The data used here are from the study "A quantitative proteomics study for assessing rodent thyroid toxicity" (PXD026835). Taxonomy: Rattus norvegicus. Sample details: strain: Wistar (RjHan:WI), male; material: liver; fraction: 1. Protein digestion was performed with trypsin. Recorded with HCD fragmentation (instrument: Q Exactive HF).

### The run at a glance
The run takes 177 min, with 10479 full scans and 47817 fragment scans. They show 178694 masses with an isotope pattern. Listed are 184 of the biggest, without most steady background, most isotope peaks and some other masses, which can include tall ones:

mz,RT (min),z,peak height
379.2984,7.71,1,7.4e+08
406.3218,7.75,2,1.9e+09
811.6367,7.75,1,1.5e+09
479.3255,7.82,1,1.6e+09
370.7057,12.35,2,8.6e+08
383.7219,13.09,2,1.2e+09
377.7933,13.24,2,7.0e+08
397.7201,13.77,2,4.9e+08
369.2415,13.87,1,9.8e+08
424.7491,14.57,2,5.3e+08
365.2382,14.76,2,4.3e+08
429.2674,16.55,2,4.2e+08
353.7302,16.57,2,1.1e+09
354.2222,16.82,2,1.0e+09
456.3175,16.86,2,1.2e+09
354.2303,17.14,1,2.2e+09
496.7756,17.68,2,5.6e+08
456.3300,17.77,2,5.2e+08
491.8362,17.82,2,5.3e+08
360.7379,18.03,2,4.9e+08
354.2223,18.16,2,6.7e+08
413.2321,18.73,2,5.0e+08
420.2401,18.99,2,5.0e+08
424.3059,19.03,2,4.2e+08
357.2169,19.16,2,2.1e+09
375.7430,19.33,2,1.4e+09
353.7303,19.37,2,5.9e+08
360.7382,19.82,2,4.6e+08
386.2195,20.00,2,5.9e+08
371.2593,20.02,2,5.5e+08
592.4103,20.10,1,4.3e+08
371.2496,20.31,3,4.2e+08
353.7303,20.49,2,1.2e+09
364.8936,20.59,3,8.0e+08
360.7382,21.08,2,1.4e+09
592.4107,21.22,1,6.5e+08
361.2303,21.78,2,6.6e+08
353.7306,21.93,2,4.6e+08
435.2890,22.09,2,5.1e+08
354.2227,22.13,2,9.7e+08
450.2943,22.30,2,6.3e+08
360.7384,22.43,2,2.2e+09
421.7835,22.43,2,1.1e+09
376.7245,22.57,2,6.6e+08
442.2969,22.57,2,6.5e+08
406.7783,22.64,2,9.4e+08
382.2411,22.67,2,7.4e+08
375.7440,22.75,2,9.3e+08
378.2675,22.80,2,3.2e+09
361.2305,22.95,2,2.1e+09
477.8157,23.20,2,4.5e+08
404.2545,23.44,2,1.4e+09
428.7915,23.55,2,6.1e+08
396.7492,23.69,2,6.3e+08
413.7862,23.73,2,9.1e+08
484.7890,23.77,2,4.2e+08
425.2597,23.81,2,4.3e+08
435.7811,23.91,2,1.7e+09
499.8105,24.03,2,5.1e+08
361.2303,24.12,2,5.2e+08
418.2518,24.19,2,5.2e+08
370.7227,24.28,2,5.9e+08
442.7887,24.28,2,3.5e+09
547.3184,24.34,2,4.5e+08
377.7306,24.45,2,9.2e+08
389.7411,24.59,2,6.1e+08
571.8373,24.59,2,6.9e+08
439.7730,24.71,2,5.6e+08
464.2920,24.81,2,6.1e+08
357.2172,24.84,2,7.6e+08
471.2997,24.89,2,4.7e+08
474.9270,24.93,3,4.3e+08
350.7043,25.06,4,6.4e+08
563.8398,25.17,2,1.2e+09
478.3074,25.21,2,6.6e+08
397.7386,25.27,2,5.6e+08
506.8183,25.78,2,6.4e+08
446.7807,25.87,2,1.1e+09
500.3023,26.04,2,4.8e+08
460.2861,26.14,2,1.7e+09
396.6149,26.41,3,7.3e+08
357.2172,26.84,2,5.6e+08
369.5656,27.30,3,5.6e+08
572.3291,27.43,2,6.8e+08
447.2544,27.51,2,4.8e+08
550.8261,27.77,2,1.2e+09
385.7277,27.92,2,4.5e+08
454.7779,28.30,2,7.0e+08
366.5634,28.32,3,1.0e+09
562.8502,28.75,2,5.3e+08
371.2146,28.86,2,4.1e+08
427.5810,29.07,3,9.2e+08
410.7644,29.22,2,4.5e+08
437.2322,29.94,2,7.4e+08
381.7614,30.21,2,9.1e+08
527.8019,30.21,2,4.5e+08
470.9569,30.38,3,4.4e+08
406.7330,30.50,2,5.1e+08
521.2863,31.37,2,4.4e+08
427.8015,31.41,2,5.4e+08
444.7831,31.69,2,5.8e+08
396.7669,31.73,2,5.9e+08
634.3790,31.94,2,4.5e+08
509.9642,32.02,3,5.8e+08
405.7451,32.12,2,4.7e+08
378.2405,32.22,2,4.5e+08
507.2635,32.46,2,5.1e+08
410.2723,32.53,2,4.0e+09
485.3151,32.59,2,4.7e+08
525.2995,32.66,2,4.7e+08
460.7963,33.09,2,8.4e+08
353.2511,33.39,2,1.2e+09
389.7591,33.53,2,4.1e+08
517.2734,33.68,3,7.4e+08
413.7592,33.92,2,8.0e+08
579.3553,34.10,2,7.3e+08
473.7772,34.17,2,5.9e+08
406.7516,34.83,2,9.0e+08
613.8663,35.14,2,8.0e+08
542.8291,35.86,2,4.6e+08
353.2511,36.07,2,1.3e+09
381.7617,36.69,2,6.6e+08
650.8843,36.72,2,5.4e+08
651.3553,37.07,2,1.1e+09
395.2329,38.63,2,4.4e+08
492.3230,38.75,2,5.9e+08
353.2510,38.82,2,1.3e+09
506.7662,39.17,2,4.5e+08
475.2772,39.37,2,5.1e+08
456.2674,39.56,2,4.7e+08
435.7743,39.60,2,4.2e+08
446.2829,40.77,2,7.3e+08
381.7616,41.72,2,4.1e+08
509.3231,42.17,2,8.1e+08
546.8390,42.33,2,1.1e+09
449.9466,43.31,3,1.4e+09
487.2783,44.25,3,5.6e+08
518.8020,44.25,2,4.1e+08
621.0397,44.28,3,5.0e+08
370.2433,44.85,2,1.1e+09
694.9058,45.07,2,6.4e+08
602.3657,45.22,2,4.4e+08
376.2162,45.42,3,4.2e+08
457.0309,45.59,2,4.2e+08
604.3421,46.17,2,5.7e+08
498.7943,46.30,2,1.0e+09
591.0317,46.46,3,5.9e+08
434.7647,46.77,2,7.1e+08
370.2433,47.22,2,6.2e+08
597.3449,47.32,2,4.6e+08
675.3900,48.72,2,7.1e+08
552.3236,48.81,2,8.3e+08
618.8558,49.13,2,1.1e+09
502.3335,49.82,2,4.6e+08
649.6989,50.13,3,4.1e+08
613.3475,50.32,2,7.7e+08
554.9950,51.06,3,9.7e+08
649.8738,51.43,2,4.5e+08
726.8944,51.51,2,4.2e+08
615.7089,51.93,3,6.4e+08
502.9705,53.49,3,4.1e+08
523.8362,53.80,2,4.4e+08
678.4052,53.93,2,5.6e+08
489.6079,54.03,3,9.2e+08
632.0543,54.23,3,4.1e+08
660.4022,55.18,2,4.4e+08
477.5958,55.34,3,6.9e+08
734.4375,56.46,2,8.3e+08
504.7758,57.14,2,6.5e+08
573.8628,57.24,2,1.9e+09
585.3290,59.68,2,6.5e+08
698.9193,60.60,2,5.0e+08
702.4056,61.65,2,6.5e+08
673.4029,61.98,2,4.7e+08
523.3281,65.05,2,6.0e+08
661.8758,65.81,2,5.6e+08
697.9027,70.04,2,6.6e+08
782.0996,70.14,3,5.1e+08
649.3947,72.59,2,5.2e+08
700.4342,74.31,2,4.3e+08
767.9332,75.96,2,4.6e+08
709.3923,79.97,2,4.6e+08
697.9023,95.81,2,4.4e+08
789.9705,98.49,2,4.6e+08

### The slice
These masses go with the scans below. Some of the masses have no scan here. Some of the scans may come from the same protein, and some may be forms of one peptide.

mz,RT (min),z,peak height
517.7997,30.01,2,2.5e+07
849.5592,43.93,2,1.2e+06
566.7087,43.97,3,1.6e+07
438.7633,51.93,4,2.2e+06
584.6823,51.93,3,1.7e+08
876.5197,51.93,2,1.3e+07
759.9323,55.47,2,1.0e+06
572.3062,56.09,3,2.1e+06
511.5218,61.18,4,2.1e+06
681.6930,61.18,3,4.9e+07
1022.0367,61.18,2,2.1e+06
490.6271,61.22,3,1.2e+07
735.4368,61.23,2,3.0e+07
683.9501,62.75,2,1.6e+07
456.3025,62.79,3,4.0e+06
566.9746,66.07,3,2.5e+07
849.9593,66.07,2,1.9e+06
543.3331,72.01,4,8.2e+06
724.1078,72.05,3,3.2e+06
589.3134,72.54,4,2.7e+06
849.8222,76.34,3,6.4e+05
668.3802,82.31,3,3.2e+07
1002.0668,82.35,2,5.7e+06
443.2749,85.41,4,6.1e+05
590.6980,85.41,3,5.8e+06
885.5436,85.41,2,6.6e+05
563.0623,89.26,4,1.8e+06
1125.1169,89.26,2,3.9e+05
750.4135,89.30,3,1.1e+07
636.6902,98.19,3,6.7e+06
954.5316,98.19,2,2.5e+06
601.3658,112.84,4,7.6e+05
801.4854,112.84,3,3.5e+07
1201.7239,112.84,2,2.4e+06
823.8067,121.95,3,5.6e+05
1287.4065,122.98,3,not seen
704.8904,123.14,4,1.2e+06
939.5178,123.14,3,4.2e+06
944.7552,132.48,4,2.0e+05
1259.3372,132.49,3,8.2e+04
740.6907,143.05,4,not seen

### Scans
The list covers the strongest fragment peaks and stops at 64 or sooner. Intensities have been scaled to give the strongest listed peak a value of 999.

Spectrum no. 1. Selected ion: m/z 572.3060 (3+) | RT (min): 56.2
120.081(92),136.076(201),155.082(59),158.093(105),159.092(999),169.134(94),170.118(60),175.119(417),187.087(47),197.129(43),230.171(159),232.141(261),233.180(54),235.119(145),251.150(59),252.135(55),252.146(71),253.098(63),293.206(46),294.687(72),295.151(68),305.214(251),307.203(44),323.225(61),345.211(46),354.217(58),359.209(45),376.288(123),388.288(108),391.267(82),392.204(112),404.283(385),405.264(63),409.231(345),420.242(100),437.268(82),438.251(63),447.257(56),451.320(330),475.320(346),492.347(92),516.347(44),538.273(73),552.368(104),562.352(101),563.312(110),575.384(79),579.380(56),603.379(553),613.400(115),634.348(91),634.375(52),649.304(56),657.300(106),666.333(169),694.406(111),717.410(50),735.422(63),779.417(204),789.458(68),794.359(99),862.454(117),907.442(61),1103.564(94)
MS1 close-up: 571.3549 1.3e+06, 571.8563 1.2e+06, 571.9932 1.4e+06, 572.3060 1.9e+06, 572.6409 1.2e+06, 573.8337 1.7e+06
Best candidate: [TMTpro]-VAQWM[Oxidation]IQEPHR, firm, 99%
Protein: Adenosine kinase (Adk, Q64640)
Annotation:
- 159.092: imm. W
- 603.379: b3
- 175.119: y1
- 404.283: b1
- 475.320: b2
- 409.231: y3
- 305.214: tag ion
- 779.417: y6
- 666.333: y5
- 235.119: internal PH
- 376.288: a1
- 862.454: y7-CH4SO
- 392.204: y3-NH3
- 158.093: y1-NH3
- 575.384: a3
- 538.273: y4
- 295.151: y2-NH3
- 789.458: b4
- 649.304: y5-NH3

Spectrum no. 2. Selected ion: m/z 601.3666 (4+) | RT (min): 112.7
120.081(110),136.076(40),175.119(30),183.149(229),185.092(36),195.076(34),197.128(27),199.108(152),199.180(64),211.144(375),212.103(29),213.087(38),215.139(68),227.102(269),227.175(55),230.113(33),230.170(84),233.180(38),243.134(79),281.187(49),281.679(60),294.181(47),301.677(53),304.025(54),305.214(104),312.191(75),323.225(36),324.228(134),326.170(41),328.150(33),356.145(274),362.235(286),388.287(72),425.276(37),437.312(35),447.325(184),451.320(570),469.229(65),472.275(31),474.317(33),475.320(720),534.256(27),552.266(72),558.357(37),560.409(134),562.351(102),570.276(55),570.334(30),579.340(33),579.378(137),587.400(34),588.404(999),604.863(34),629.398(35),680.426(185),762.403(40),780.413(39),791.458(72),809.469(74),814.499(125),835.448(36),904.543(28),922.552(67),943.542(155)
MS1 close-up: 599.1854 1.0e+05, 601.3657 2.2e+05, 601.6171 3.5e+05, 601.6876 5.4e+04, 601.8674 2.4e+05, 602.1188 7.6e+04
Best candidate: [TMTpro]-GLLPEELTPLILETQK[TMTpro], firm, 99%
Protein: Electron transfer flavoprotein subunit alpha, mitochondrial (Etfa, P13803)
Annotation:
- 588.404: b3
- 475.320: b2
- 451.320: y1
- 211.144: internal LP
- 362.235: b1
- 356.145: internal PEE
- 227.102: internal PE
- 183.149: internal LP-CO
- 680.426: y3
- 447.325: a2
- 943.542: b6
- 199.108: internal TP
- 579.378: y2
- 560.409: a3
- 324.228: internal LLP
- 814.499: b5
- 305.214: tag ion
- 562.351: y2-NH3
- 243.134: internal EL
- 312.191: internal LTP
- 809.469: y4
- 791.458: y4-H2O
- 215.139: internal LT
- 922.552: y5
- 469.229: internal LPEE
- 199.180: internal LL-CO
- 281.679: y2-NH3 2+
- 570.276: internal PEELT
- 227.175: internal LL
- 294.181: internal LTP-H2O
- 425.276: internal LTPL
- 437.312: internal PLIL
- 230.113: internal TQ
- 212.103: internal TQ-H2O
- 904.543: y5-H2O
- 197.128: internal LT-H2O

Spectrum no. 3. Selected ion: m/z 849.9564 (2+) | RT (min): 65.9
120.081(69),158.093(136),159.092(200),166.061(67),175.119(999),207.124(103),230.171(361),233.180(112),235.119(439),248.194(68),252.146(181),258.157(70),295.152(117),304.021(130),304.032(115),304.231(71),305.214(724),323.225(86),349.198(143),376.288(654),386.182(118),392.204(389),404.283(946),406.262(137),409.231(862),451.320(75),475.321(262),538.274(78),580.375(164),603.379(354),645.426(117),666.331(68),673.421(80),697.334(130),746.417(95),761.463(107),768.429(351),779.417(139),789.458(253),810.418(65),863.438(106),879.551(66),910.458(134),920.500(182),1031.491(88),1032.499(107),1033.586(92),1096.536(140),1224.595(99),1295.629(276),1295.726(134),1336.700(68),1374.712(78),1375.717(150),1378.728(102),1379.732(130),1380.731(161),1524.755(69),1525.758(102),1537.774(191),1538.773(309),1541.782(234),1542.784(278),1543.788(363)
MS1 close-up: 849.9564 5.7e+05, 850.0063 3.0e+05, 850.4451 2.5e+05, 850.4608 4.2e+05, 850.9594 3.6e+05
Compared with scan 1, the neutral mass is about 16.00 Da lighter. Shared peaks include that scan's b2, b3, b4, y1, y3, y4, y5 and y6.
Best candidate: [TMTpro]-VAQWMIQEPHR, firm, 99%
Protein: Adenosine kinase (Adk, Q64640)
Annotation:
- 175.119: y1
- 404.283: b1
- 409.231: y3
- 305.214: tag ion
- 376.288: a1
- 235.119: internal PH
- 392.204: y3-NH3
- 603.379: b3
- 1295.629: y10
- 475.321: b2
- 789.458: b4
- 159.092: imm. W
- 920.500: b5
- 1096.536: y8
- 779.417: y6
- 158.093: y1-NH3
- 910.458: y7
- 386.182: internal AQW
- 295.152: y2-NH3
- 761.463: a4
- 207.124: internal PH-CO
- 1224.595: y9
- 1033.586: b6
- 538.274: y4
- 666.331: y5

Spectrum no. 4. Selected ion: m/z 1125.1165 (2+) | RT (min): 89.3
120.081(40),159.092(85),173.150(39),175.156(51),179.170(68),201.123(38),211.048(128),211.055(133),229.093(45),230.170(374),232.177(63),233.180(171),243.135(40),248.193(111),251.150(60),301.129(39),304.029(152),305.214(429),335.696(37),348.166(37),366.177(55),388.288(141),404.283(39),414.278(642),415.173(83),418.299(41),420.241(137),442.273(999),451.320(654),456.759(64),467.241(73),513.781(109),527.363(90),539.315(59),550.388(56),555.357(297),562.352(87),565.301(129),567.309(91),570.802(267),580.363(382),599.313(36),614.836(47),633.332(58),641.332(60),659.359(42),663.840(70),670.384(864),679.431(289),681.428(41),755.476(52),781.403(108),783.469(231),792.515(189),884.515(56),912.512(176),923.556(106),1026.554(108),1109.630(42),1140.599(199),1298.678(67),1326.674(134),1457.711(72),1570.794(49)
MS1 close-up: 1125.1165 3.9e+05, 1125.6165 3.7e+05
Best candidate: [TMTpro]-HLDLENNWMLVEK[TMTpro], firm, 99%
Protein: Adenosine kinase (Adk, Q64640)
Annotation:
- 442.273: b1
- 670.384: b3
- 451.320: y1
- 414.278: a1
- 305.214: tag ion
- 580.363: y2
- 555.357: b2
- 679.431: y3
- 570.802: b7 2+
- 783.469: b4
- 1140.599: b7
- 792.515: y4
- 912.512: b5
- 1326.674: b8
- 513.781: b6 2+
- 1026.554: b6
- 923.556: y5
- 527.363: a2
- 562.352: y2-H2O
- 159.092: imm. W
- 415.173: internal NNW
- 1457.711: b9
- 663.840: b8 2+
- 1298.678: a8
- 884.515: a5
- 755.476: a4
- 1570.794: b10
- 229.093: internal NN
- 1109.630: y6
- 243.135: internal LE
- 301.129: internal NW

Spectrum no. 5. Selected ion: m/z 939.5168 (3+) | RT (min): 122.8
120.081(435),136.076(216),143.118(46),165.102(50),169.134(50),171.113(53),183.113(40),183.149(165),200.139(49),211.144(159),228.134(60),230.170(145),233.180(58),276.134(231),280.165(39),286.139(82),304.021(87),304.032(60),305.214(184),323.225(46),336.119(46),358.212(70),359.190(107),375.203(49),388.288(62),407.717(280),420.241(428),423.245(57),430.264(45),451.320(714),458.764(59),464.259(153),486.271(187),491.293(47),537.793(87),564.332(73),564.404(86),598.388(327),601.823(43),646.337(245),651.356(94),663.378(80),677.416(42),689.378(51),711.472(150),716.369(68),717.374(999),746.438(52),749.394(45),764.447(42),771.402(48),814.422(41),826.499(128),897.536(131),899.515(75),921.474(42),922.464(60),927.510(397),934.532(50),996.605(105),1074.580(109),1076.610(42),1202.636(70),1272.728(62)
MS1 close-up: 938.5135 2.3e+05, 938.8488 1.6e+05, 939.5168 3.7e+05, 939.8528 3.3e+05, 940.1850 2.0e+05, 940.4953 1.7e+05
Best candidate: [TMTpro]-DPEAPIFQVADYGIVADLFK[TMTpro], firm, 99%
Protein: Electron transfer flavoprotein subunit alpha, mitochondrial (Etfa, P13803)
Annotation:
- 717.374: b4
- 451.320: y1
- 120.081: imm. F
- 420.241: b1
- 927.510: b6
- 598.388: y2
- 646.337: b3
- 276.134: internal FQ
- 136.076: imm. Y
- 486.271: internal PIFQ
- 305.214: tag ion
- 183.149: internal PI-CO
- 211.144: internal PI
- 711.472: y3
- 897.536: y5
- 826.499: y4
- 1074.580: b7
- 996.605: y6
- 286.139: internal VAD
- 899.515: a6
- 1202.636: b8
- 358.212: internal PIF
- 228.134: internal QV
- 171.113: internal VA
- 689.378: a4
- 375.203: internal FQV
- 200.139: internal QV-CO
- 336.119: internal DYG
- 143.118: internal VA-CO
- 814.422: b5

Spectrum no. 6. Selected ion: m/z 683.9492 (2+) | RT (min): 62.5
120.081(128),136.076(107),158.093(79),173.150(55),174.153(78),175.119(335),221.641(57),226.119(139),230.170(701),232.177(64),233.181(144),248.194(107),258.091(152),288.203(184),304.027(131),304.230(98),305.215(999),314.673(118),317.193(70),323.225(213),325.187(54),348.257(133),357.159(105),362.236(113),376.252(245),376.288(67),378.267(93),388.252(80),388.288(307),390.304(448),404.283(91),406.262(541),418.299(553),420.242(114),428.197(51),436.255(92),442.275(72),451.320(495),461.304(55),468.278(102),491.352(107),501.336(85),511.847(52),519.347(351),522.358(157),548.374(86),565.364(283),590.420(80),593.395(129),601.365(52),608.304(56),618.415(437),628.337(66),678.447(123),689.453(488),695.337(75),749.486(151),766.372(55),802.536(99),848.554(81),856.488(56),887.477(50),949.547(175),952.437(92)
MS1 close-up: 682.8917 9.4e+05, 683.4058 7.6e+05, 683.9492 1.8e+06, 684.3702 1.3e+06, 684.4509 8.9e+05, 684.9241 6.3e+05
Best candidate: [TMTpro]-TIVAINK[TMTpro], firm, 99%
Protein: Electron transfer flavoprotein subunit alpha, mitochondrial (Etfa, P13803)
Annotation:
- 305.215: tag ion
- 406.262: b1
- 451.320: y1
- 689.453: b4
- 618.415: b3
- 519.347: b2
- 565.364: y2
- 749.486: y4
- 678.447: y3
- 491.352: a2
- 802.536: b5
- 378.267: a1
- 501.336: b2-H2O
- 848.554: y5
- 590.420: a3

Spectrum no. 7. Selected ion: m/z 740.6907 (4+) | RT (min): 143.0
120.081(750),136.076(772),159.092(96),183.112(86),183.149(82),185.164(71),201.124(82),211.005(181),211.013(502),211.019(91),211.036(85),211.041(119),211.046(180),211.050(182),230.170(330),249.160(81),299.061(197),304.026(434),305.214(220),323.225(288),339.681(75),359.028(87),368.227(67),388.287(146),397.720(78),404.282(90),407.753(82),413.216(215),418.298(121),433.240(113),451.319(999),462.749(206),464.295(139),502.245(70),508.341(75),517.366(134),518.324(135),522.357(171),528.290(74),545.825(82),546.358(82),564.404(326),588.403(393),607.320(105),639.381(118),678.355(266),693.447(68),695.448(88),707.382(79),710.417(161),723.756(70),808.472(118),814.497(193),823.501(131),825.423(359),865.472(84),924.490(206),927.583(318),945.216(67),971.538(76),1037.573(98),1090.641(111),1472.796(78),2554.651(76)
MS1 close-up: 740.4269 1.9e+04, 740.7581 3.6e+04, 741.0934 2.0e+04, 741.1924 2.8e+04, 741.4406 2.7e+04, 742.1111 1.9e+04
Best candidate: [TMTpro]-IVAPELYIAVGISGAIQHLAGMK[TMTpro], good, 90%
Protein: Electron transfer flavoprotein subunit alpha, mitochondrial (Etfa, P13803)
Annotation:
- 451.319: y1
- 136.076: imm. Y
- 588.403: b3
- 927.583: b6
- 305.214: tag ion
- 814.497: b5
- 710.417: y4
- 517.366: b2
- 823.501: y5
- 418.298: b1
- 639.381: y3
- 1090.641: b7

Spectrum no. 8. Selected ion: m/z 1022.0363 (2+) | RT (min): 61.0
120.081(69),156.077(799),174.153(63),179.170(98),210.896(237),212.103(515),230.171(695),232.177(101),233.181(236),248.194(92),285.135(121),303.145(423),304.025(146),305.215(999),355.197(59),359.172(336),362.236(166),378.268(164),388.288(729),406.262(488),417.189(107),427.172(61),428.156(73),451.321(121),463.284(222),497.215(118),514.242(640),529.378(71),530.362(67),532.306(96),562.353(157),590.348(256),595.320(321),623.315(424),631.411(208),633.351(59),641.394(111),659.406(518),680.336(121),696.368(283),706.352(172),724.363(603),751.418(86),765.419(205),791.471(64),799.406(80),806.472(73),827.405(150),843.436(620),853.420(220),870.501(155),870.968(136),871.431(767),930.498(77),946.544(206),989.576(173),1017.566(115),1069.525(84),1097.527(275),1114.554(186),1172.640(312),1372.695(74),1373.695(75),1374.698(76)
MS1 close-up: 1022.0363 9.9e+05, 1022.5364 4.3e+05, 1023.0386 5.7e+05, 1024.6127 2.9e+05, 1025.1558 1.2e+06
Best candidate: [TMTpro]-TGC[Carbamidomethyl]TFPEK[TMTpro]PNFH, firm, 99%
Protein: a variant or close relative of Adenosine kinase (Adk, Q64640)
Annotation:
- 305.215: tag ion
- 156.077: y1
- 871.431: b5
- 514.242: y4
- 843.436: a5
- 724.363: b4
- 659.406: internal PEK[TMTpro]
- 212.103: internal PN
- 406.262: b1
- 623.315: b3
- 303.145: y2
- 359.172: internal PNF
- 595.320: a3
- 1172.640: y7
- 696.368: a4
- 1097.527: b7
- 463.284: b2
- 853.420: b5-H2O
- 946.544: y5
- 765.419: b8 2+
- 706.352: b4-H2O
- 378.268: a1
- 562.353: internal EK[TMTpro]
- 870.501: internal PEK[TMTpro]PN
- 870.968: b10 2+
- 285.135: y2-H2O
- 497.215: y4-NH3
- 1017.566: internal PEK[TMTpro]PNF
- 641.394: internal PEK[TMTpro]-H2O
- 417.189: y3
- 1069.525: a7
- 806.472: internal FPEK[TMTpro]
- 120.081: imm. F
- 530.362: internal K[TMTpro]P
- 791.471: internal K[TMTpro]PNF

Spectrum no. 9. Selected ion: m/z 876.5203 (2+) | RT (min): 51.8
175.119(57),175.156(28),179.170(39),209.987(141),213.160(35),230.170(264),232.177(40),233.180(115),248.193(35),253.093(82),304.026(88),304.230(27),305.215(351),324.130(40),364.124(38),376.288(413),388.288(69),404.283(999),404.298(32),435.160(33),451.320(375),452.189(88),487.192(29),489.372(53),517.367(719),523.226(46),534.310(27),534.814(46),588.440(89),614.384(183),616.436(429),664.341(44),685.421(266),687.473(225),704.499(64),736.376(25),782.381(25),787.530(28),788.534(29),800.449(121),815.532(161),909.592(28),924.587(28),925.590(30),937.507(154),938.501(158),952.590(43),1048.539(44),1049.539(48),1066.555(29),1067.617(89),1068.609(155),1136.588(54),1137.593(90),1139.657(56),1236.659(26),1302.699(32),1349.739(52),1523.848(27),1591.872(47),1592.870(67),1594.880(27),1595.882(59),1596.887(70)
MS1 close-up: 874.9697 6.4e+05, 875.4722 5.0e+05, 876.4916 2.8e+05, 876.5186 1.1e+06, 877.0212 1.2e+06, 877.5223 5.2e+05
Best candidate: [TMTpro]-VLVAQHDAYK[TMTpro], firm, 99%
Protein: Electron transfer flavoprotein subunit alpha, mitochondrial (Etfa, P13803)
Annotation:
- 404.283: b1
- 517.367: b2
- 616.436: b3
- 376.288: a1
- 451.320: y1
- 305.215: tag ion
- 685.421: y3
- 687.473: b4
- 614.384: y2
- 815.532: b5
- 937.507: y5
- 800.449: y4
- 588.440: a3
- 1067.617: b7
- 452.189: internal AQHD
- 253.093: internal HD
- 489.372: a2
- 1049.539: y6-NH3 iso1
- 1048.539: y6-NH3
- 952.590: b6
- 324.130: internal HDA
- 213.160: internal LV
- 487.192: internal HDAY
- 534.310: b7 2+

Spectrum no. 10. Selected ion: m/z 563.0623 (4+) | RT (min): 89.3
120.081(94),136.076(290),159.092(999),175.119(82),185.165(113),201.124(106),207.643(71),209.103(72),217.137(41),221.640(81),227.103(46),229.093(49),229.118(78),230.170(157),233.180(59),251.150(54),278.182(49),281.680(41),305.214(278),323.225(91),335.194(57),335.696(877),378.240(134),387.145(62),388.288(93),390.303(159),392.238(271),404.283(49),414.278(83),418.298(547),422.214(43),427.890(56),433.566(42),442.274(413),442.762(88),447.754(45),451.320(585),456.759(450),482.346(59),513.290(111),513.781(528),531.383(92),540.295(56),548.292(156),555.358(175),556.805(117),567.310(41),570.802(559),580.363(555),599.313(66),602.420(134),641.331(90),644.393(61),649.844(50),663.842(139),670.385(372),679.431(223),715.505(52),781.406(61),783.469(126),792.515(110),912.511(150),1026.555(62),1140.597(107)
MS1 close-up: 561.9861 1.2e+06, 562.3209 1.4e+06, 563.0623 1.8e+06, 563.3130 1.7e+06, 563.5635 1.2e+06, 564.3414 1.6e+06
The same neutral mass as scan 4, in a different charge state and at about the same time. The peaks in common include scan 4's b6 2+, b7, b7 2+, b8 2+, y1, y2, y3 and y4.
Best candidate: [TMTpro]-HLDLENNWMLVEK[TMTpro], firm, 99%
Protein: Adenosine kinase (Adk, Q64640)
Annotation:
- 159.092: imm. W
- 335.696: b3 2+
- 451.320: y1
- 570.802: b7 2+
- 580.363: y2
- 513.781: b6 2+
- 456.759: b5 2+
- 442.274: b1
- 670.385: b3
- 305.214: tag ion
- 392.238: b4 2+
- 679.431: y3
- 555.358: b2
- 912.511: b5
- 663.842: b8 2+
- 783.469: b4
- 792.515: y4
- 1140.597: b7
- 201.124: internal LD-CO
- 414.278: a1
- 221.640: b1 2+
- 229.118: internal LD
- 1026.555: b6
- 229.093: internal NN
- 278.182: b2 2+
- 447.754: b5-H2O 2+
- 281.680: y2-H2O 2+

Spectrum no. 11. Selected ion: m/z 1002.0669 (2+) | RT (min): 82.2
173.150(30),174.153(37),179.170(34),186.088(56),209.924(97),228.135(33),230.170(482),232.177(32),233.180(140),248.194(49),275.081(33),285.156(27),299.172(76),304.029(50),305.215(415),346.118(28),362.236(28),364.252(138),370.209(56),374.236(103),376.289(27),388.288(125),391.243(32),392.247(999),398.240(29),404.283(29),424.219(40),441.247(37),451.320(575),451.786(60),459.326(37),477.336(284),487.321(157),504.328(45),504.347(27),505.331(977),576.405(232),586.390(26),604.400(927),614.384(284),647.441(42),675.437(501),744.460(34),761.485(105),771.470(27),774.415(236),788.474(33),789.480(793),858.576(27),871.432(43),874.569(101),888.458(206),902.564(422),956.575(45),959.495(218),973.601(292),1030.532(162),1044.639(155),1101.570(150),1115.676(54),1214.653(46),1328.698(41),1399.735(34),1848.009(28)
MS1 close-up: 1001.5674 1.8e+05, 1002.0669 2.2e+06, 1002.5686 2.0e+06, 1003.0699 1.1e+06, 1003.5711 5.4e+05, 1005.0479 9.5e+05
Best candidate: [TMTpro]-SLVANLAAANC[Carbamidomethyl]YK[TMTpro], firm, 99%
Protein: Adenosine kinase (Adk, Q64640)
Annotation:
- 392.247: b1
- 505.331: b2
- 604.400: b3
- 789.480: b5
- 451.320: y1
- 675.437: b4
- 902.564: b6
- 305.215: tag ion
- 973.601: b7
- 614.384: y2
- 477.336: a2
- 774.415: y3
- 576.405: a3
- 959.495: y5
- 888.458: y4
- 1030.532: y6
- 487.321: b2-H2O
- 1044.639: b8
- 1101.570: y7
- 364.252: a1
- 761.485: a5
- 874.569: a6
- 299.172: internal ANL
- 370.209: internal ANLA
- 186.088: internal AN
- 1115.676: b9
- 1214.653: y8
- 956.575: b7-NH3
- 871.432: y4-NH3
- 647.441: a4
- 1328.698: y9
- 1399.735: y10
- 228.135: internal NL
- 275.081: internal NC[Carbamidomethyl]
- 398.240: internal LVAN
- 346.118: internal ANC[Carbamidomethyl]
- 771.470: b5-H2O
- 285.156: internal VAN
- 586.390: b3-H2O

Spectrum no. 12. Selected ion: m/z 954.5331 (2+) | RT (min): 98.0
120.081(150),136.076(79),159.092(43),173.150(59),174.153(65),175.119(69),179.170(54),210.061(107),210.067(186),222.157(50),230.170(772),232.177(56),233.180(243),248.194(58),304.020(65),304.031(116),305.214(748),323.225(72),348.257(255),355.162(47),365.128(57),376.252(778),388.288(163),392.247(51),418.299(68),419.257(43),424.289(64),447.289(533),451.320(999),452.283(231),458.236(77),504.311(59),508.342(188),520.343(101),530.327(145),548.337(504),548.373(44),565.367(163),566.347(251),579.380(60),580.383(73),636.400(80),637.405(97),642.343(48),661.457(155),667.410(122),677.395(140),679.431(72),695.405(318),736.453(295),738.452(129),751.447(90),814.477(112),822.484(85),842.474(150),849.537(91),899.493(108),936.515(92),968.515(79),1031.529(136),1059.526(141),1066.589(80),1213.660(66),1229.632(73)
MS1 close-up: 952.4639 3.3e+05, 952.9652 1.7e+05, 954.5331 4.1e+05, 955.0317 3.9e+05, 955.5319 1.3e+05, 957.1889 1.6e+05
Best candidate: [TMTpro]-AATFFGC[Carbamidomethyl]IGIDK[TMTpro], firm, 99%
Protein: Adenosine kinase (Adk, Q64640)
Annotation:
- 451.320: y1
- 376.252: b1
- 305.214: tag ion
- 447.289: b2
- 548.337: b3
- 695.405: b4
- 736.453: y4
- 348.257: a1
- 566.347: y2
- 842.474: b5
- 120.081: imm. F
- 530.327: b3-H2O
- 1059.526: b7
- 677.395: b4-H2O
- 1031.529: a7
- 667.410: a4
- 814.477: a5
- 899.493: b6
- 520.343: a3
- 849.537: y5
- 1066.589: y7
- 1229.632: b9
- 679.431: y3
- 1213.660: y8
- 365.128: internal FGC[Carbamidomethyl]

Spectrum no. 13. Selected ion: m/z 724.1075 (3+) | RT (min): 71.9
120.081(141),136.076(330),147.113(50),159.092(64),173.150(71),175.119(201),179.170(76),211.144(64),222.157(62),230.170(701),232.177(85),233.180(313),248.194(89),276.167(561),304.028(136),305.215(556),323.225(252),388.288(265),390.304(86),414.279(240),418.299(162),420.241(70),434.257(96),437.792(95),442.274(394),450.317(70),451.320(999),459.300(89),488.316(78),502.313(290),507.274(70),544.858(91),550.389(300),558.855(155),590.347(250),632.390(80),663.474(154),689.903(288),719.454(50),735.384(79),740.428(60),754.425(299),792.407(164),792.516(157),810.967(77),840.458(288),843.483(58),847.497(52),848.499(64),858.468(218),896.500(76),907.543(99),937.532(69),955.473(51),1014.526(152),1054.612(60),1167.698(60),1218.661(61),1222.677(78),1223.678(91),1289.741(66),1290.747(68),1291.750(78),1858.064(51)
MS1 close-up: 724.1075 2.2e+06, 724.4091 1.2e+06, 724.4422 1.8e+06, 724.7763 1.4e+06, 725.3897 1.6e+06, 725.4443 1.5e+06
Best candidate: [TMTpro]-HK[TMTpro]ELFDELVK[TMTpro], firm, 99%
Protein: Adenosine kinase (Adk, Q64640)
Annotation:
- 451.320: y1
- 305.215: tag ion
- 442.274: b1
- 550.389: y2
- 754.425: b7 2+
- 502.313: b3 2+
- 689.903: b6 2+
- 414.279: a1
- 792.516: y4
- 558.855: b4 2+
- 663.474: y3
- 120.081: imm. F
- 907.543: y5
- 437.792: b2 2+
- 632.390: b5 2+
- 810.967: b8 2+
- 1167.698: y7
- 1054.612: y6

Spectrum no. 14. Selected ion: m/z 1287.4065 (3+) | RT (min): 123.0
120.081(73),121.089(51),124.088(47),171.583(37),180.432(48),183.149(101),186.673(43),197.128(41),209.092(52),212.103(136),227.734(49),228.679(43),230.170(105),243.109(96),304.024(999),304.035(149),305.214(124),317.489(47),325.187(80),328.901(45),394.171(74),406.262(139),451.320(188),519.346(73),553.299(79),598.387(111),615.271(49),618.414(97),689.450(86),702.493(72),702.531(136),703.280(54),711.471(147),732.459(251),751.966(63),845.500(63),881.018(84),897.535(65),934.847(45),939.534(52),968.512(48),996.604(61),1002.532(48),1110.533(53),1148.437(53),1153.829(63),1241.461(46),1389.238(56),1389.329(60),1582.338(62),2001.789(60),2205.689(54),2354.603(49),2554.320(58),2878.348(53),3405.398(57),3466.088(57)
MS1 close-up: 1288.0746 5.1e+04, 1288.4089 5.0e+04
Against scan 5, this peptide measures about 1043.67 Da heavier. Shared peaks include that scan's y1, y2, y3, y5 and y6.
Best candidate: [TMTpro]-TIVAINK[TMTpro]DPEAPIFQVADYGIVADLFK[TMTpro], good, 90%
Protein: Electron transfer flavoprotein subunit alpha, mitochondrial (Etfa, P13803)
Annotation:
- 732.459: b8 2+
- 451.320: y1
- 711.471: y3
- 406.262: b1
- 305.214: tag ion
- 598.387: y2
- 618.414: b3
- 689.450: b4
- 881.018: b11 2+
- 519.346: b2
- 120.081: imm. F
- 897.535: y5
- 845.500: b10 2+
- 996.604: y6

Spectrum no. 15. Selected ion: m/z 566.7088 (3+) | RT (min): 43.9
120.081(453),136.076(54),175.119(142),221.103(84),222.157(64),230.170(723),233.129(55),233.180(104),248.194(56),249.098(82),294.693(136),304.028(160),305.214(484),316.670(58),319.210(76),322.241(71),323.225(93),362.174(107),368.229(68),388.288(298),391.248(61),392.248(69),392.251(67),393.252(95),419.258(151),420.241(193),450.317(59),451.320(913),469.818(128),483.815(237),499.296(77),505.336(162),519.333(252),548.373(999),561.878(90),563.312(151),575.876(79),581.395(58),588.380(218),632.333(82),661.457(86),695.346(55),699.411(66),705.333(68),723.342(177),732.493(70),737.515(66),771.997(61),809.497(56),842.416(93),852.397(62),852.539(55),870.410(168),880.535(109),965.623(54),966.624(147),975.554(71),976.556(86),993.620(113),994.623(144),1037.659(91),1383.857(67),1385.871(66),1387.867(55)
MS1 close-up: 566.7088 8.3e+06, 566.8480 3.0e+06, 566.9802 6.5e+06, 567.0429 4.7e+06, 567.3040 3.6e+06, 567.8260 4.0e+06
Best candidate: [TMTpro]-K[TMTpro]TQALPK[TMTpro], firm, 99%
Protein: Adenosine kinase (Adk, Q64640)
Annotation:
- 548.373: y2
- 451.320: y1
- 305.214: tag ion
- 519.333: b4 2+
- 483.815: b3 2+
- 966.624: b3
- 1037.659: b4
- 661.457: y3
- 575.876: b5 2+
- 732.493: y4
- 737.515: b1

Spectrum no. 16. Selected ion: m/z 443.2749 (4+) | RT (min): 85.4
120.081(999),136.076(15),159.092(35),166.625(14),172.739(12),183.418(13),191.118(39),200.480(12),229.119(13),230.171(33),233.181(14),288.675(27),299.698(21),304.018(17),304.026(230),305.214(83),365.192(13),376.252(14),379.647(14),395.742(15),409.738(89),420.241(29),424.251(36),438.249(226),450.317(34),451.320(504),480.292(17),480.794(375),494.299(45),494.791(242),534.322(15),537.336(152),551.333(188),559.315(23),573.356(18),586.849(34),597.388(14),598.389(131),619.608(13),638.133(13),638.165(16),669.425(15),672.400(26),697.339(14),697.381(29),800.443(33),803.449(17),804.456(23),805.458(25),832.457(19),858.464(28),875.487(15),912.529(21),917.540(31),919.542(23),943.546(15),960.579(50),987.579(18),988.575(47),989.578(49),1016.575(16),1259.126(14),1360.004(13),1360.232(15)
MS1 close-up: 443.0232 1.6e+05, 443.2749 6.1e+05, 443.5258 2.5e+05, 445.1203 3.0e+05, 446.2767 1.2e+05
Best candidate: [TMTpro]-DRLEGLLAFK[TMTpro], firm, 99%
Protein: Methylglutaconyl-CoA hydratase, mitochondrial (Auh, F1LU71)
Annotation:
- 120.081: imm. F
- 451.320: y1
- 494.791: b6 2+
- 438.249: b5 2+
- 551.333: b7 2+
- 598.389: y2
- 409.738: b4 2+
- 305.214: tag ion
- 960.579: a6
- 989.578: b6 iso1
- 988.575: b6
- 586.849: b8 2+
- 420.241: b1
- 858.464: b5-NH3
- 288.675: b2 2+
- 672.400: b3-NH3
- 559.315: b2-NH3
- 299.698: y2 2+
- 669.425: y3
- 875.487: b5

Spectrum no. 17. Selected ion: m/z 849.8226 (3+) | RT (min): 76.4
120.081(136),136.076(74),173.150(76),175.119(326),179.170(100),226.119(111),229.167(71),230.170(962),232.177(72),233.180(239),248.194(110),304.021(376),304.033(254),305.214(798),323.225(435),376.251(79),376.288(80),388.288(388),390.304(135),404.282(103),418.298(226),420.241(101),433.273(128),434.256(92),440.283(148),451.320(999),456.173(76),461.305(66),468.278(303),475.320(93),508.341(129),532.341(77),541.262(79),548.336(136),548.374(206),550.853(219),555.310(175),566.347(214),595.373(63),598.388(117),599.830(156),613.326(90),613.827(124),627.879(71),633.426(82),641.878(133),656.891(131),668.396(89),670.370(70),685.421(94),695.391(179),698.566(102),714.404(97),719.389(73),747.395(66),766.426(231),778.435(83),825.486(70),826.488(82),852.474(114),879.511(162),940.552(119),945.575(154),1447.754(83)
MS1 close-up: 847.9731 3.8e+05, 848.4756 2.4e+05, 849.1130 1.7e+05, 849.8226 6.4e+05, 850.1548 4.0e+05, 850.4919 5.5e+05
Best candidate: [TMTpro]-YSLK[TMTpro]PN[Deamidated]DQILAEDK[TMTpro], firm, 98%
Protein: Adenosine kinase (Adk, Q64640)
Annotation:
- 451.320: y1
- 305.214: tag ion
- 468.278: b1
- 766.426: y4
- 550.853: b4 2+
- 566.347: y2
- 695.391: y3
- 555.310: b2
- 879.511: y5
- 440.283: a1
- 548.336: y2-H2O
- 656.891: b6 2+
- 714.404: b7 2+
- 668.396: b3
- 778.435: b8 2+
- 1447.754: y10
- 633.426: internal SLK[TMTpro]
- 456.173: internal PN[Deamidated]DQ
- 136.076: imm. Y

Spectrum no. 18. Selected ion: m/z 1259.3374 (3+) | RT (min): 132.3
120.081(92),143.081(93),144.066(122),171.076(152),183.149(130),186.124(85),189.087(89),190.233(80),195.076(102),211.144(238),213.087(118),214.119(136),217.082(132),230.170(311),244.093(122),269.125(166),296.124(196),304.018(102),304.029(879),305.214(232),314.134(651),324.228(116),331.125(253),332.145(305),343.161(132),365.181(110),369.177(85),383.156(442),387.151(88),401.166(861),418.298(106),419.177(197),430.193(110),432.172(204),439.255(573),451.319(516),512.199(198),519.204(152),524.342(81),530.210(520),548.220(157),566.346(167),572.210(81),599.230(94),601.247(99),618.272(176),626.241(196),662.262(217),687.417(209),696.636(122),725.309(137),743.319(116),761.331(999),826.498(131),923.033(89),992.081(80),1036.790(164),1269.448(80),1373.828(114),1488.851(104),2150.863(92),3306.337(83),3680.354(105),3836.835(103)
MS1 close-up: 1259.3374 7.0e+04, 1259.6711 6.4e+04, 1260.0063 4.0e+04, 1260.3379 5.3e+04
Best candidate: [Acetyl]-TSTSENVLFGMGNPLLDISAVVDK[TMTpro]DFLDK[TMTpro], good, 90%
Protein: a variant or close relative of Adenosine kinase (Adk, Q64640)
Annotation:
- 761.331: b7
- 401.166: b4-H2O
- 314.134: b3-H2O
- 439.255: internal PLLD
- 530.210: b5-H2O
- 451.319: y1
- 332.145: b3
- 331.125: internal SEN
- 211.144: internal PL
- 305.214: tag ion
- 662.262: b6
- 687.417: y6 2+
- 432.172: internal TSEN
- 419.177: b4
- 566.346: y2
- 269.125: internal GNP
- 548.220: b5
- 171.076: internal ST-H2O
- 214.119: internal NV
- 217.082: internal SE
- 343.161: internal ENV
- 826.498: y4
- 183.149: internal PL-CO
- 244.093: internal EN
- 144.066: b1
- 213.087: b2-H2O
- 743.319: b7-H2O
- 324.228: internal PLL
- 1373.828: y6
- 430.193: internal SENV
- 1488.851: y7
- 120.081: imm. F
- 189.087: internal ST
- 923.033: y11 2+
- 186.124: internal NV-CO

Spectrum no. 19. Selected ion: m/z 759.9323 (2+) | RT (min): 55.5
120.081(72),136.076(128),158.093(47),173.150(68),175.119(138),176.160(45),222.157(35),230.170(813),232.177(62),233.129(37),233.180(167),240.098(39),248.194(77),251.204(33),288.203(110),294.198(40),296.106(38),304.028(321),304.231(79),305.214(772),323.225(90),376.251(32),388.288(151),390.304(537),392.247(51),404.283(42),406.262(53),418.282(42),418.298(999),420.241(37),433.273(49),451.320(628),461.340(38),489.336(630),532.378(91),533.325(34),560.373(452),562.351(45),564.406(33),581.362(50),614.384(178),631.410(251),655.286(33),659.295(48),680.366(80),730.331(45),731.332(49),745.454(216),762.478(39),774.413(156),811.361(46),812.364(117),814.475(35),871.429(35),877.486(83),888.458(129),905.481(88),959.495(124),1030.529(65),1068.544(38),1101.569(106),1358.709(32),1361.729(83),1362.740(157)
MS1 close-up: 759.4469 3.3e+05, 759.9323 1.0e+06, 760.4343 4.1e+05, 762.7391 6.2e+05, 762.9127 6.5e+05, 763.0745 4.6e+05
Compared with scan 11, the neutral mass is about 484.27 Da lighter. Recurring here: that scan's y1, y2, y3, y4, y5, y6 and y7. Shifted by that mass: that scan's b6 to 418.298 (b1 here), b7 to 489.336 (b2 here), b8 to 560.373 (b3 here), b9 to 631.410 (b4 here).
Best candidate: [TMTpro]-LAAANC[Carbamidomethyl]YK[TMTpro], firm, 99%
Protein: Adenosine kinase (Adk, Q64640)
Annotation:
- 418.298: b1
- 305.214: tag ion
- 489.336: b2
- 451.320: y1
- 390.304: a1
- 560.373: b3
- 631.410: b4
- 745.454: b5
- 614.384: y2
- 774.413: y3
- 888.458: y4
- 136.076: imm. Y
- 959.495: y5
- 1101.569: y7
- 532.378: a3
- 905.481: b6
- 877.486: a6
- 1030.529: y6
- 1068.544: b7
- 461.340: a2
- 871.429: y4-NH3

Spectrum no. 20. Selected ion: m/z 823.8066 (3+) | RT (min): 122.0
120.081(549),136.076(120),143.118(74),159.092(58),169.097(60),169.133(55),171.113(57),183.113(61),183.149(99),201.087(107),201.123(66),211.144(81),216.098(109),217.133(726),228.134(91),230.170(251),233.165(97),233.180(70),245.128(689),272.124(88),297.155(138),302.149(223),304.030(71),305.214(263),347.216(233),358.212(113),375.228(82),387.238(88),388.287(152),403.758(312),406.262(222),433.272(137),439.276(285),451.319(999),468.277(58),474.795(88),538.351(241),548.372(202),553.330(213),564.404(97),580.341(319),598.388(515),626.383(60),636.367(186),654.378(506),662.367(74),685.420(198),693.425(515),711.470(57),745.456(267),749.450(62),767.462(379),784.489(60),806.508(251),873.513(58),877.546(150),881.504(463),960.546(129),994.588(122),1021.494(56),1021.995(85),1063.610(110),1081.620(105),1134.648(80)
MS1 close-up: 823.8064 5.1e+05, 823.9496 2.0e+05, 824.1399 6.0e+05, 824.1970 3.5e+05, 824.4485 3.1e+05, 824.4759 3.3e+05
Best candidate: [TMTpro]-TFTLNLSAPFISQFFK[TMTpro], firm, 99%
Protein: Adenosine kinase (Adk, Q64640)
Annotation:
- 451.319: y1
- 217.133: internal PF-CO
- 245.128: internal PF
- 120.081: imm. F
- 598.388: y2
- 654.378: b3
- 881.504: b5
- 767.462: b4
- 745.456: y3
- 305.214: tag ion
- 406.262: b1
- 553.330: b2
- 636.367: b3-H2O
- 960.546: y5
- 994.588: b6
- 358.212: internal PFI
- 1063.610: b7-H2O
- 216.098: internal SQ
- 1081.620: b7
- 228.134: internal LN
- 1134.648: b8-H2O
- 201.123: internal LS
- 749.450: b4-H2O
- 183.113: internal LS-H2O
- 169.097: internal AP
- 626.383: a3
- 873.513: y4

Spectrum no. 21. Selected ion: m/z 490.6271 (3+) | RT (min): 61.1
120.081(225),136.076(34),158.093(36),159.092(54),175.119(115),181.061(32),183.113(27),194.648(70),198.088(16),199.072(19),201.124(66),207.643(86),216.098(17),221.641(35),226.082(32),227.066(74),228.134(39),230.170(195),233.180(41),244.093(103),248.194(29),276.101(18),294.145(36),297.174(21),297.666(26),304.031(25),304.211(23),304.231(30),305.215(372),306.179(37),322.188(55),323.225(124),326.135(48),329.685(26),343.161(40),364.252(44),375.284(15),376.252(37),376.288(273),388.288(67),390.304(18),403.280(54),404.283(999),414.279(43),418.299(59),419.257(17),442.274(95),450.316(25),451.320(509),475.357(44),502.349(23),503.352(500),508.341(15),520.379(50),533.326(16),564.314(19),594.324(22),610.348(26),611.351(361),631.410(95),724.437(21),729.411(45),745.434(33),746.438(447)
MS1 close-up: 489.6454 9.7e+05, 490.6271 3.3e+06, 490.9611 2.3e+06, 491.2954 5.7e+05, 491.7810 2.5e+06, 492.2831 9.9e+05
Best candidate: [TMTpro]-VVQDLC[Carbamidomethyl]K[TMTpro], firm, 99%
Protein: Electron transfer flavoprotein subunit alpha, mitochondrial (Etfa, P13803)
Annotation:
- 404.283: b1
- 451.320: y1
- 503.352: b2
- 746.438: b4
- 305.215: tag ion
- 611.351: y2
- 376.288: a1
- 244.093: internal QD
- 631.410: b3
- 729.411: b4-NH3
- 475.357: a2
- 343.161: internal VQD
- 228.134: internal VQ
- 306.179: y2 2+
- 297.666: y2-NH3 2+
- 594.324: y2-NH3
- 724.437: y3
- 216.098: internal QD-CO

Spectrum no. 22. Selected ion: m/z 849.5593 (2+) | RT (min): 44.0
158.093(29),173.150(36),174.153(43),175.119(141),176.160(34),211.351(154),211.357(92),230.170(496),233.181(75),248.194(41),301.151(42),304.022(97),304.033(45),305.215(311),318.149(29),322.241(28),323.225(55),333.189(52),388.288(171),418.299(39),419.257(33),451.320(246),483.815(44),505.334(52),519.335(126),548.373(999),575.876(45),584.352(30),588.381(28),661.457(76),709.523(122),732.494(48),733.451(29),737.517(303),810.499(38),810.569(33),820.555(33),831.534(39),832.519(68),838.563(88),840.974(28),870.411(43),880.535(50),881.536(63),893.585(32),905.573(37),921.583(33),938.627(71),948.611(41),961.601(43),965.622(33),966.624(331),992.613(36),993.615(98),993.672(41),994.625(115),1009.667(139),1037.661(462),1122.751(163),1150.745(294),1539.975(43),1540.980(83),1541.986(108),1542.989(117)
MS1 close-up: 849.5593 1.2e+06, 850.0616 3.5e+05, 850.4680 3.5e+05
The same neutral mass as scan 15, at another charge and at about the same time. Shared peaks include that scan's b3, b4, b4 2+, b5 2+, y1, y2, y3 and y4.
Best candidate: [TMTpro]-K[TMTpro]TQALPK[TMTpro], firm, 99%
Protein: Adenosine kinase (Adk, Q64640)
Annotation:
- 548.373: y2
- 1037.661: b4
- 966.624: b3
- 305.215: tag ion
- 737.517: b1
- 1150.745: b5
- 451.320: y1
- 1122.751: a5
- 1009.667: a4
- 519.335: b4 2+
- 709.523: a1
- 838.563: b2
- 661.457: y3
- 938.627: a3
- 732.494: y4
- 575.876: b5 2+
- 961.601: y6
- 301.151: internal TQA
- 948.611: b3-H2O
- 810.569: a2
- 820.555: b2-H2O

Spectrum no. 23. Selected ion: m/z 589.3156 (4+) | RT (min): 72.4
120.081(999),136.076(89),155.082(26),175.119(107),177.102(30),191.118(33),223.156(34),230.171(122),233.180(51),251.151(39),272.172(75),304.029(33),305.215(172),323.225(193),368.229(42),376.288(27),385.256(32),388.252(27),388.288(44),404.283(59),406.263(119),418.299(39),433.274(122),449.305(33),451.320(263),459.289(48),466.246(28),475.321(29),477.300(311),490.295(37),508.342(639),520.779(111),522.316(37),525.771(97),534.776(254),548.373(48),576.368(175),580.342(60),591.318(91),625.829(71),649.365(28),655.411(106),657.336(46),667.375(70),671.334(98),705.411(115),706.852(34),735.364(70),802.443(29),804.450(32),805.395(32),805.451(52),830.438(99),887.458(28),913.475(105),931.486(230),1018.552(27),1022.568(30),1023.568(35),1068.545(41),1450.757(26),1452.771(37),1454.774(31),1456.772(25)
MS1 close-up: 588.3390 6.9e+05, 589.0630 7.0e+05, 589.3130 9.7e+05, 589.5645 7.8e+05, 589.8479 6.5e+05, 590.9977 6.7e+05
Best candidate: [TMTpro]-QFSYTHIC[Carbamidomethyl]AGASAFGK[TMTpro] selected as M+1, firm, 99%
Protein: Electron transfer flavoprotein subunit alpha, mitochondrial (Etfa, P13803)
Annotation:
- 120.081: imm. F
- 508.342: y2
- 451.320: y1
- 534.776: b6 2+
- 931.486: b5
- 305.215: tag ion
- 433.274: b1
- 655.411: y3
- 913.475: b5-H2O
- 830.438: b4
- 671.334: b8 2+
- 525.771: b6-H2O 2+
- 591.318: b7 2+
- 136.076: imm. Y
- 667.375: b3
- 735.364: b10 2+
- 580.342: b2
- 1068.545: b6
- 251.151: internal HI
- 706.852: b9 2+
- 223.156: internal HI-CO
- 805.395: b12-H2O 2+
- 802.443: a4
- 649.365: b3-H2O
- 887.458: y14 2+

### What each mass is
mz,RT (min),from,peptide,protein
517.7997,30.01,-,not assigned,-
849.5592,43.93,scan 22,[TMTpro]-K[TMTpro]TQALPK[TMTpro],Adk
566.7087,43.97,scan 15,[TMTpro]-K[TMTpro]TQALPK[TMTpro],Adk
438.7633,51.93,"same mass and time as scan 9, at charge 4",[TMTpro]-VLVAQHDAYK[TMTpro],Etfa
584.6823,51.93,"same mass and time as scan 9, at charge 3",[TMTpro]-VLVAQHDAYK[TMTpro],Etfa
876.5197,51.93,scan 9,[TMTpro]-VLVAQHDAYK[TMTpro],Etfa
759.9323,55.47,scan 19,[TMTpro]-LAAANC[Carbamidomethyl]YK[TMTpro],Adk
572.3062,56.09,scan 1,[TMTpro]-VAQWM[Oxidation]IQEPHR,Adk
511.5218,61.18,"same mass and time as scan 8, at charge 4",[TMTpro]-TGC[Carbamidomethyl]TFPEK[TMTpro]PNFH,a variant or close relative of Adk
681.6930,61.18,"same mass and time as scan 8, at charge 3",[TMTpro]-TGC[Carbamidomethyl]TFPEK[TMTpro]PNFH,a variant or close relative of Adk
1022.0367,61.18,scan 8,[TMTpro]-TGC[Carbamidomethyl]TFPEK[TMTpro]PNFH,a variant or close relative of Adk
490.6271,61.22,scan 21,[TMTpro]-VVQDLC[Carbamidomethyl]K[TMTpro],Etfa
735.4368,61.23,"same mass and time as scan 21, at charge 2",[TMTpro]-VVQDLC[Carbamidomethyl]K[TMTpro],Etfa
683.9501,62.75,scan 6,[TMTpro]-TIVAINK[TMTpro],Etfa
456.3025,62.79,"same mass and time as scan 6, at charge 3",[TMTpro]-TIVAINK[TMTpro],Etfa
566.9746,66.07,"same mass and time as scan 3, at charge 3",[TMTpro]-VAQWMIQEPHR,Adk
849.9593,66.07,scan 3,[TMTpro]-VAQWMIQEPHR,Adk
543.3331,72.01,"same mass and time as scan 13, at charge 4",[TMTpro]-HK[TMTpro]ELFDELVK[TMTpro],Adk
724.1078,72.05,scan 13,[TMTpro]-HK[TMTpro]ELFDELVK[TMTpro],Adk
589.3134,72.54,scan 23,[TMTpro]-QFSYTHIC[Carbamidomethyl]AGASAFGK[TMTpro] selected as M+1,Etfa
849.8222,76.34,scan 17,[TMTpro]-YSLK[TMTpro]PN[Deamidated]DQILAEDK[TMTpro],Adk
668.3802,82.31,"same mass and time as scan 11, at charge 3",[TMTpro]-SLVANLAAANC[Carbamidomethyl]YK[TMTpro],Adk
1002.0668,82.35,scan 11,[TMTpro]-SLVANLAAANC[Carbamidomethyl]YK[TMTpro],Adk
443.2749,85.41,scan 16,[TMTpro]-DRLEGLLAFK[TMTpro],Auh
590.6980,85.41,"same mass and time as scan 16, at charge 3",[TMTpro]-DRLEGLLAFK[TMTpro],Auh
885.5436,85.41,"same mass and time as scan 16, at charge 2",[TMTpro]-DRLEGLLAFK[TMTpro],Auh
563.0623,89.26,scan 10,[TMTpro]-HLDLENNWMLVEK[TMTpro],Adk
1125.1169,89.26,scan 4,[TMTpro]-HLDLENNWMLVEK[TMTpro],Adk
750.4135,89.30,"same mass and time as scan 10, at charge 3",[TMTpro]-HLDLENNWMLVEK[TMTpro],Adk
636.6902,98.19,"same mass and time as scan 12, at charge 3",[TMTpro]-AATFFGC[Carbamidomethyl]IGIDK[TMTpro],Adk
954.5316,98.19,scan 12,[TMTpro]-AATFFGC[Carbamidomethyl]IGIDK[TMTpro],Adk
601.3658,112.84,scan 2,[TMTpro]-GLLPEELTPLILETQK[TMTpro],Etfa
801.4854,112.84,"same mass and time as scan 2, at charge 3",[TMTpro]-GLLPEELTPLILETQK[TMTpro],Etfa
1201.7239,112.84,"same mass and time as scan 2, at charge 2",[TMTpro]-GLLPEELTPLILETQK[TMTpro],Etfa
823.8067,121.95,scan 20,[TMTpro]-TFTLNLSAPFISQFFK[TMTpro],Adk
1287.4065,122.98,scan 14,[TMTpro]-TIVAINK[TMTpro]DPEAPIFQVADYGIVADLFK[TMTpro],Etfa
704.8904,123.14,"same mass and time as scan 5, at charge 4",[TMTpro]-DPEAPIFQVADYGIVADLFK[TMTpro],Etfa
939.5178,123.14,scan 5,[TMTpro]-DPEAPIFQVADYGIVADLFK[TMTpro],Etfa
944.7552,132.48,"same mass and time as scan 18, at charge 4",[Acetyl]-TSTSENVLFGMGNPLLDISAVVDK[TMTpro]DFLDK[TMTpro],a variant or close relative of Adk
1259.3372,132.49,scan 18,[Acetyl]-TSTSENVLFGMGNPLLDISAVVDK[TMTpro]DFLDK[TMTpro],a variant or close relative of Adk
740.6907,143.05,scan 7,[TMTpro]-IVAPELYIAVGISGAIQHLAGMK[TMTpro],Etfa

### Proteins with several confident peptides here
- Scans 1, 3, 4, 8, 10, 11, 12, 13, 15, 17, 18, 19, 20 and 22: 11 peptides of Adenosine kinase (Adk, Q64640) or of its close relatives.
- Scans 2, 5, 6, 7, 9, 14, 21 and 23: 8 peptides of Electron transfer flavoprotein subunit alpha, mitochondrial (Etfa, P13803). These scans cover residues 63-69, 76-117, 269-291 and 295-321 of its 333 residues.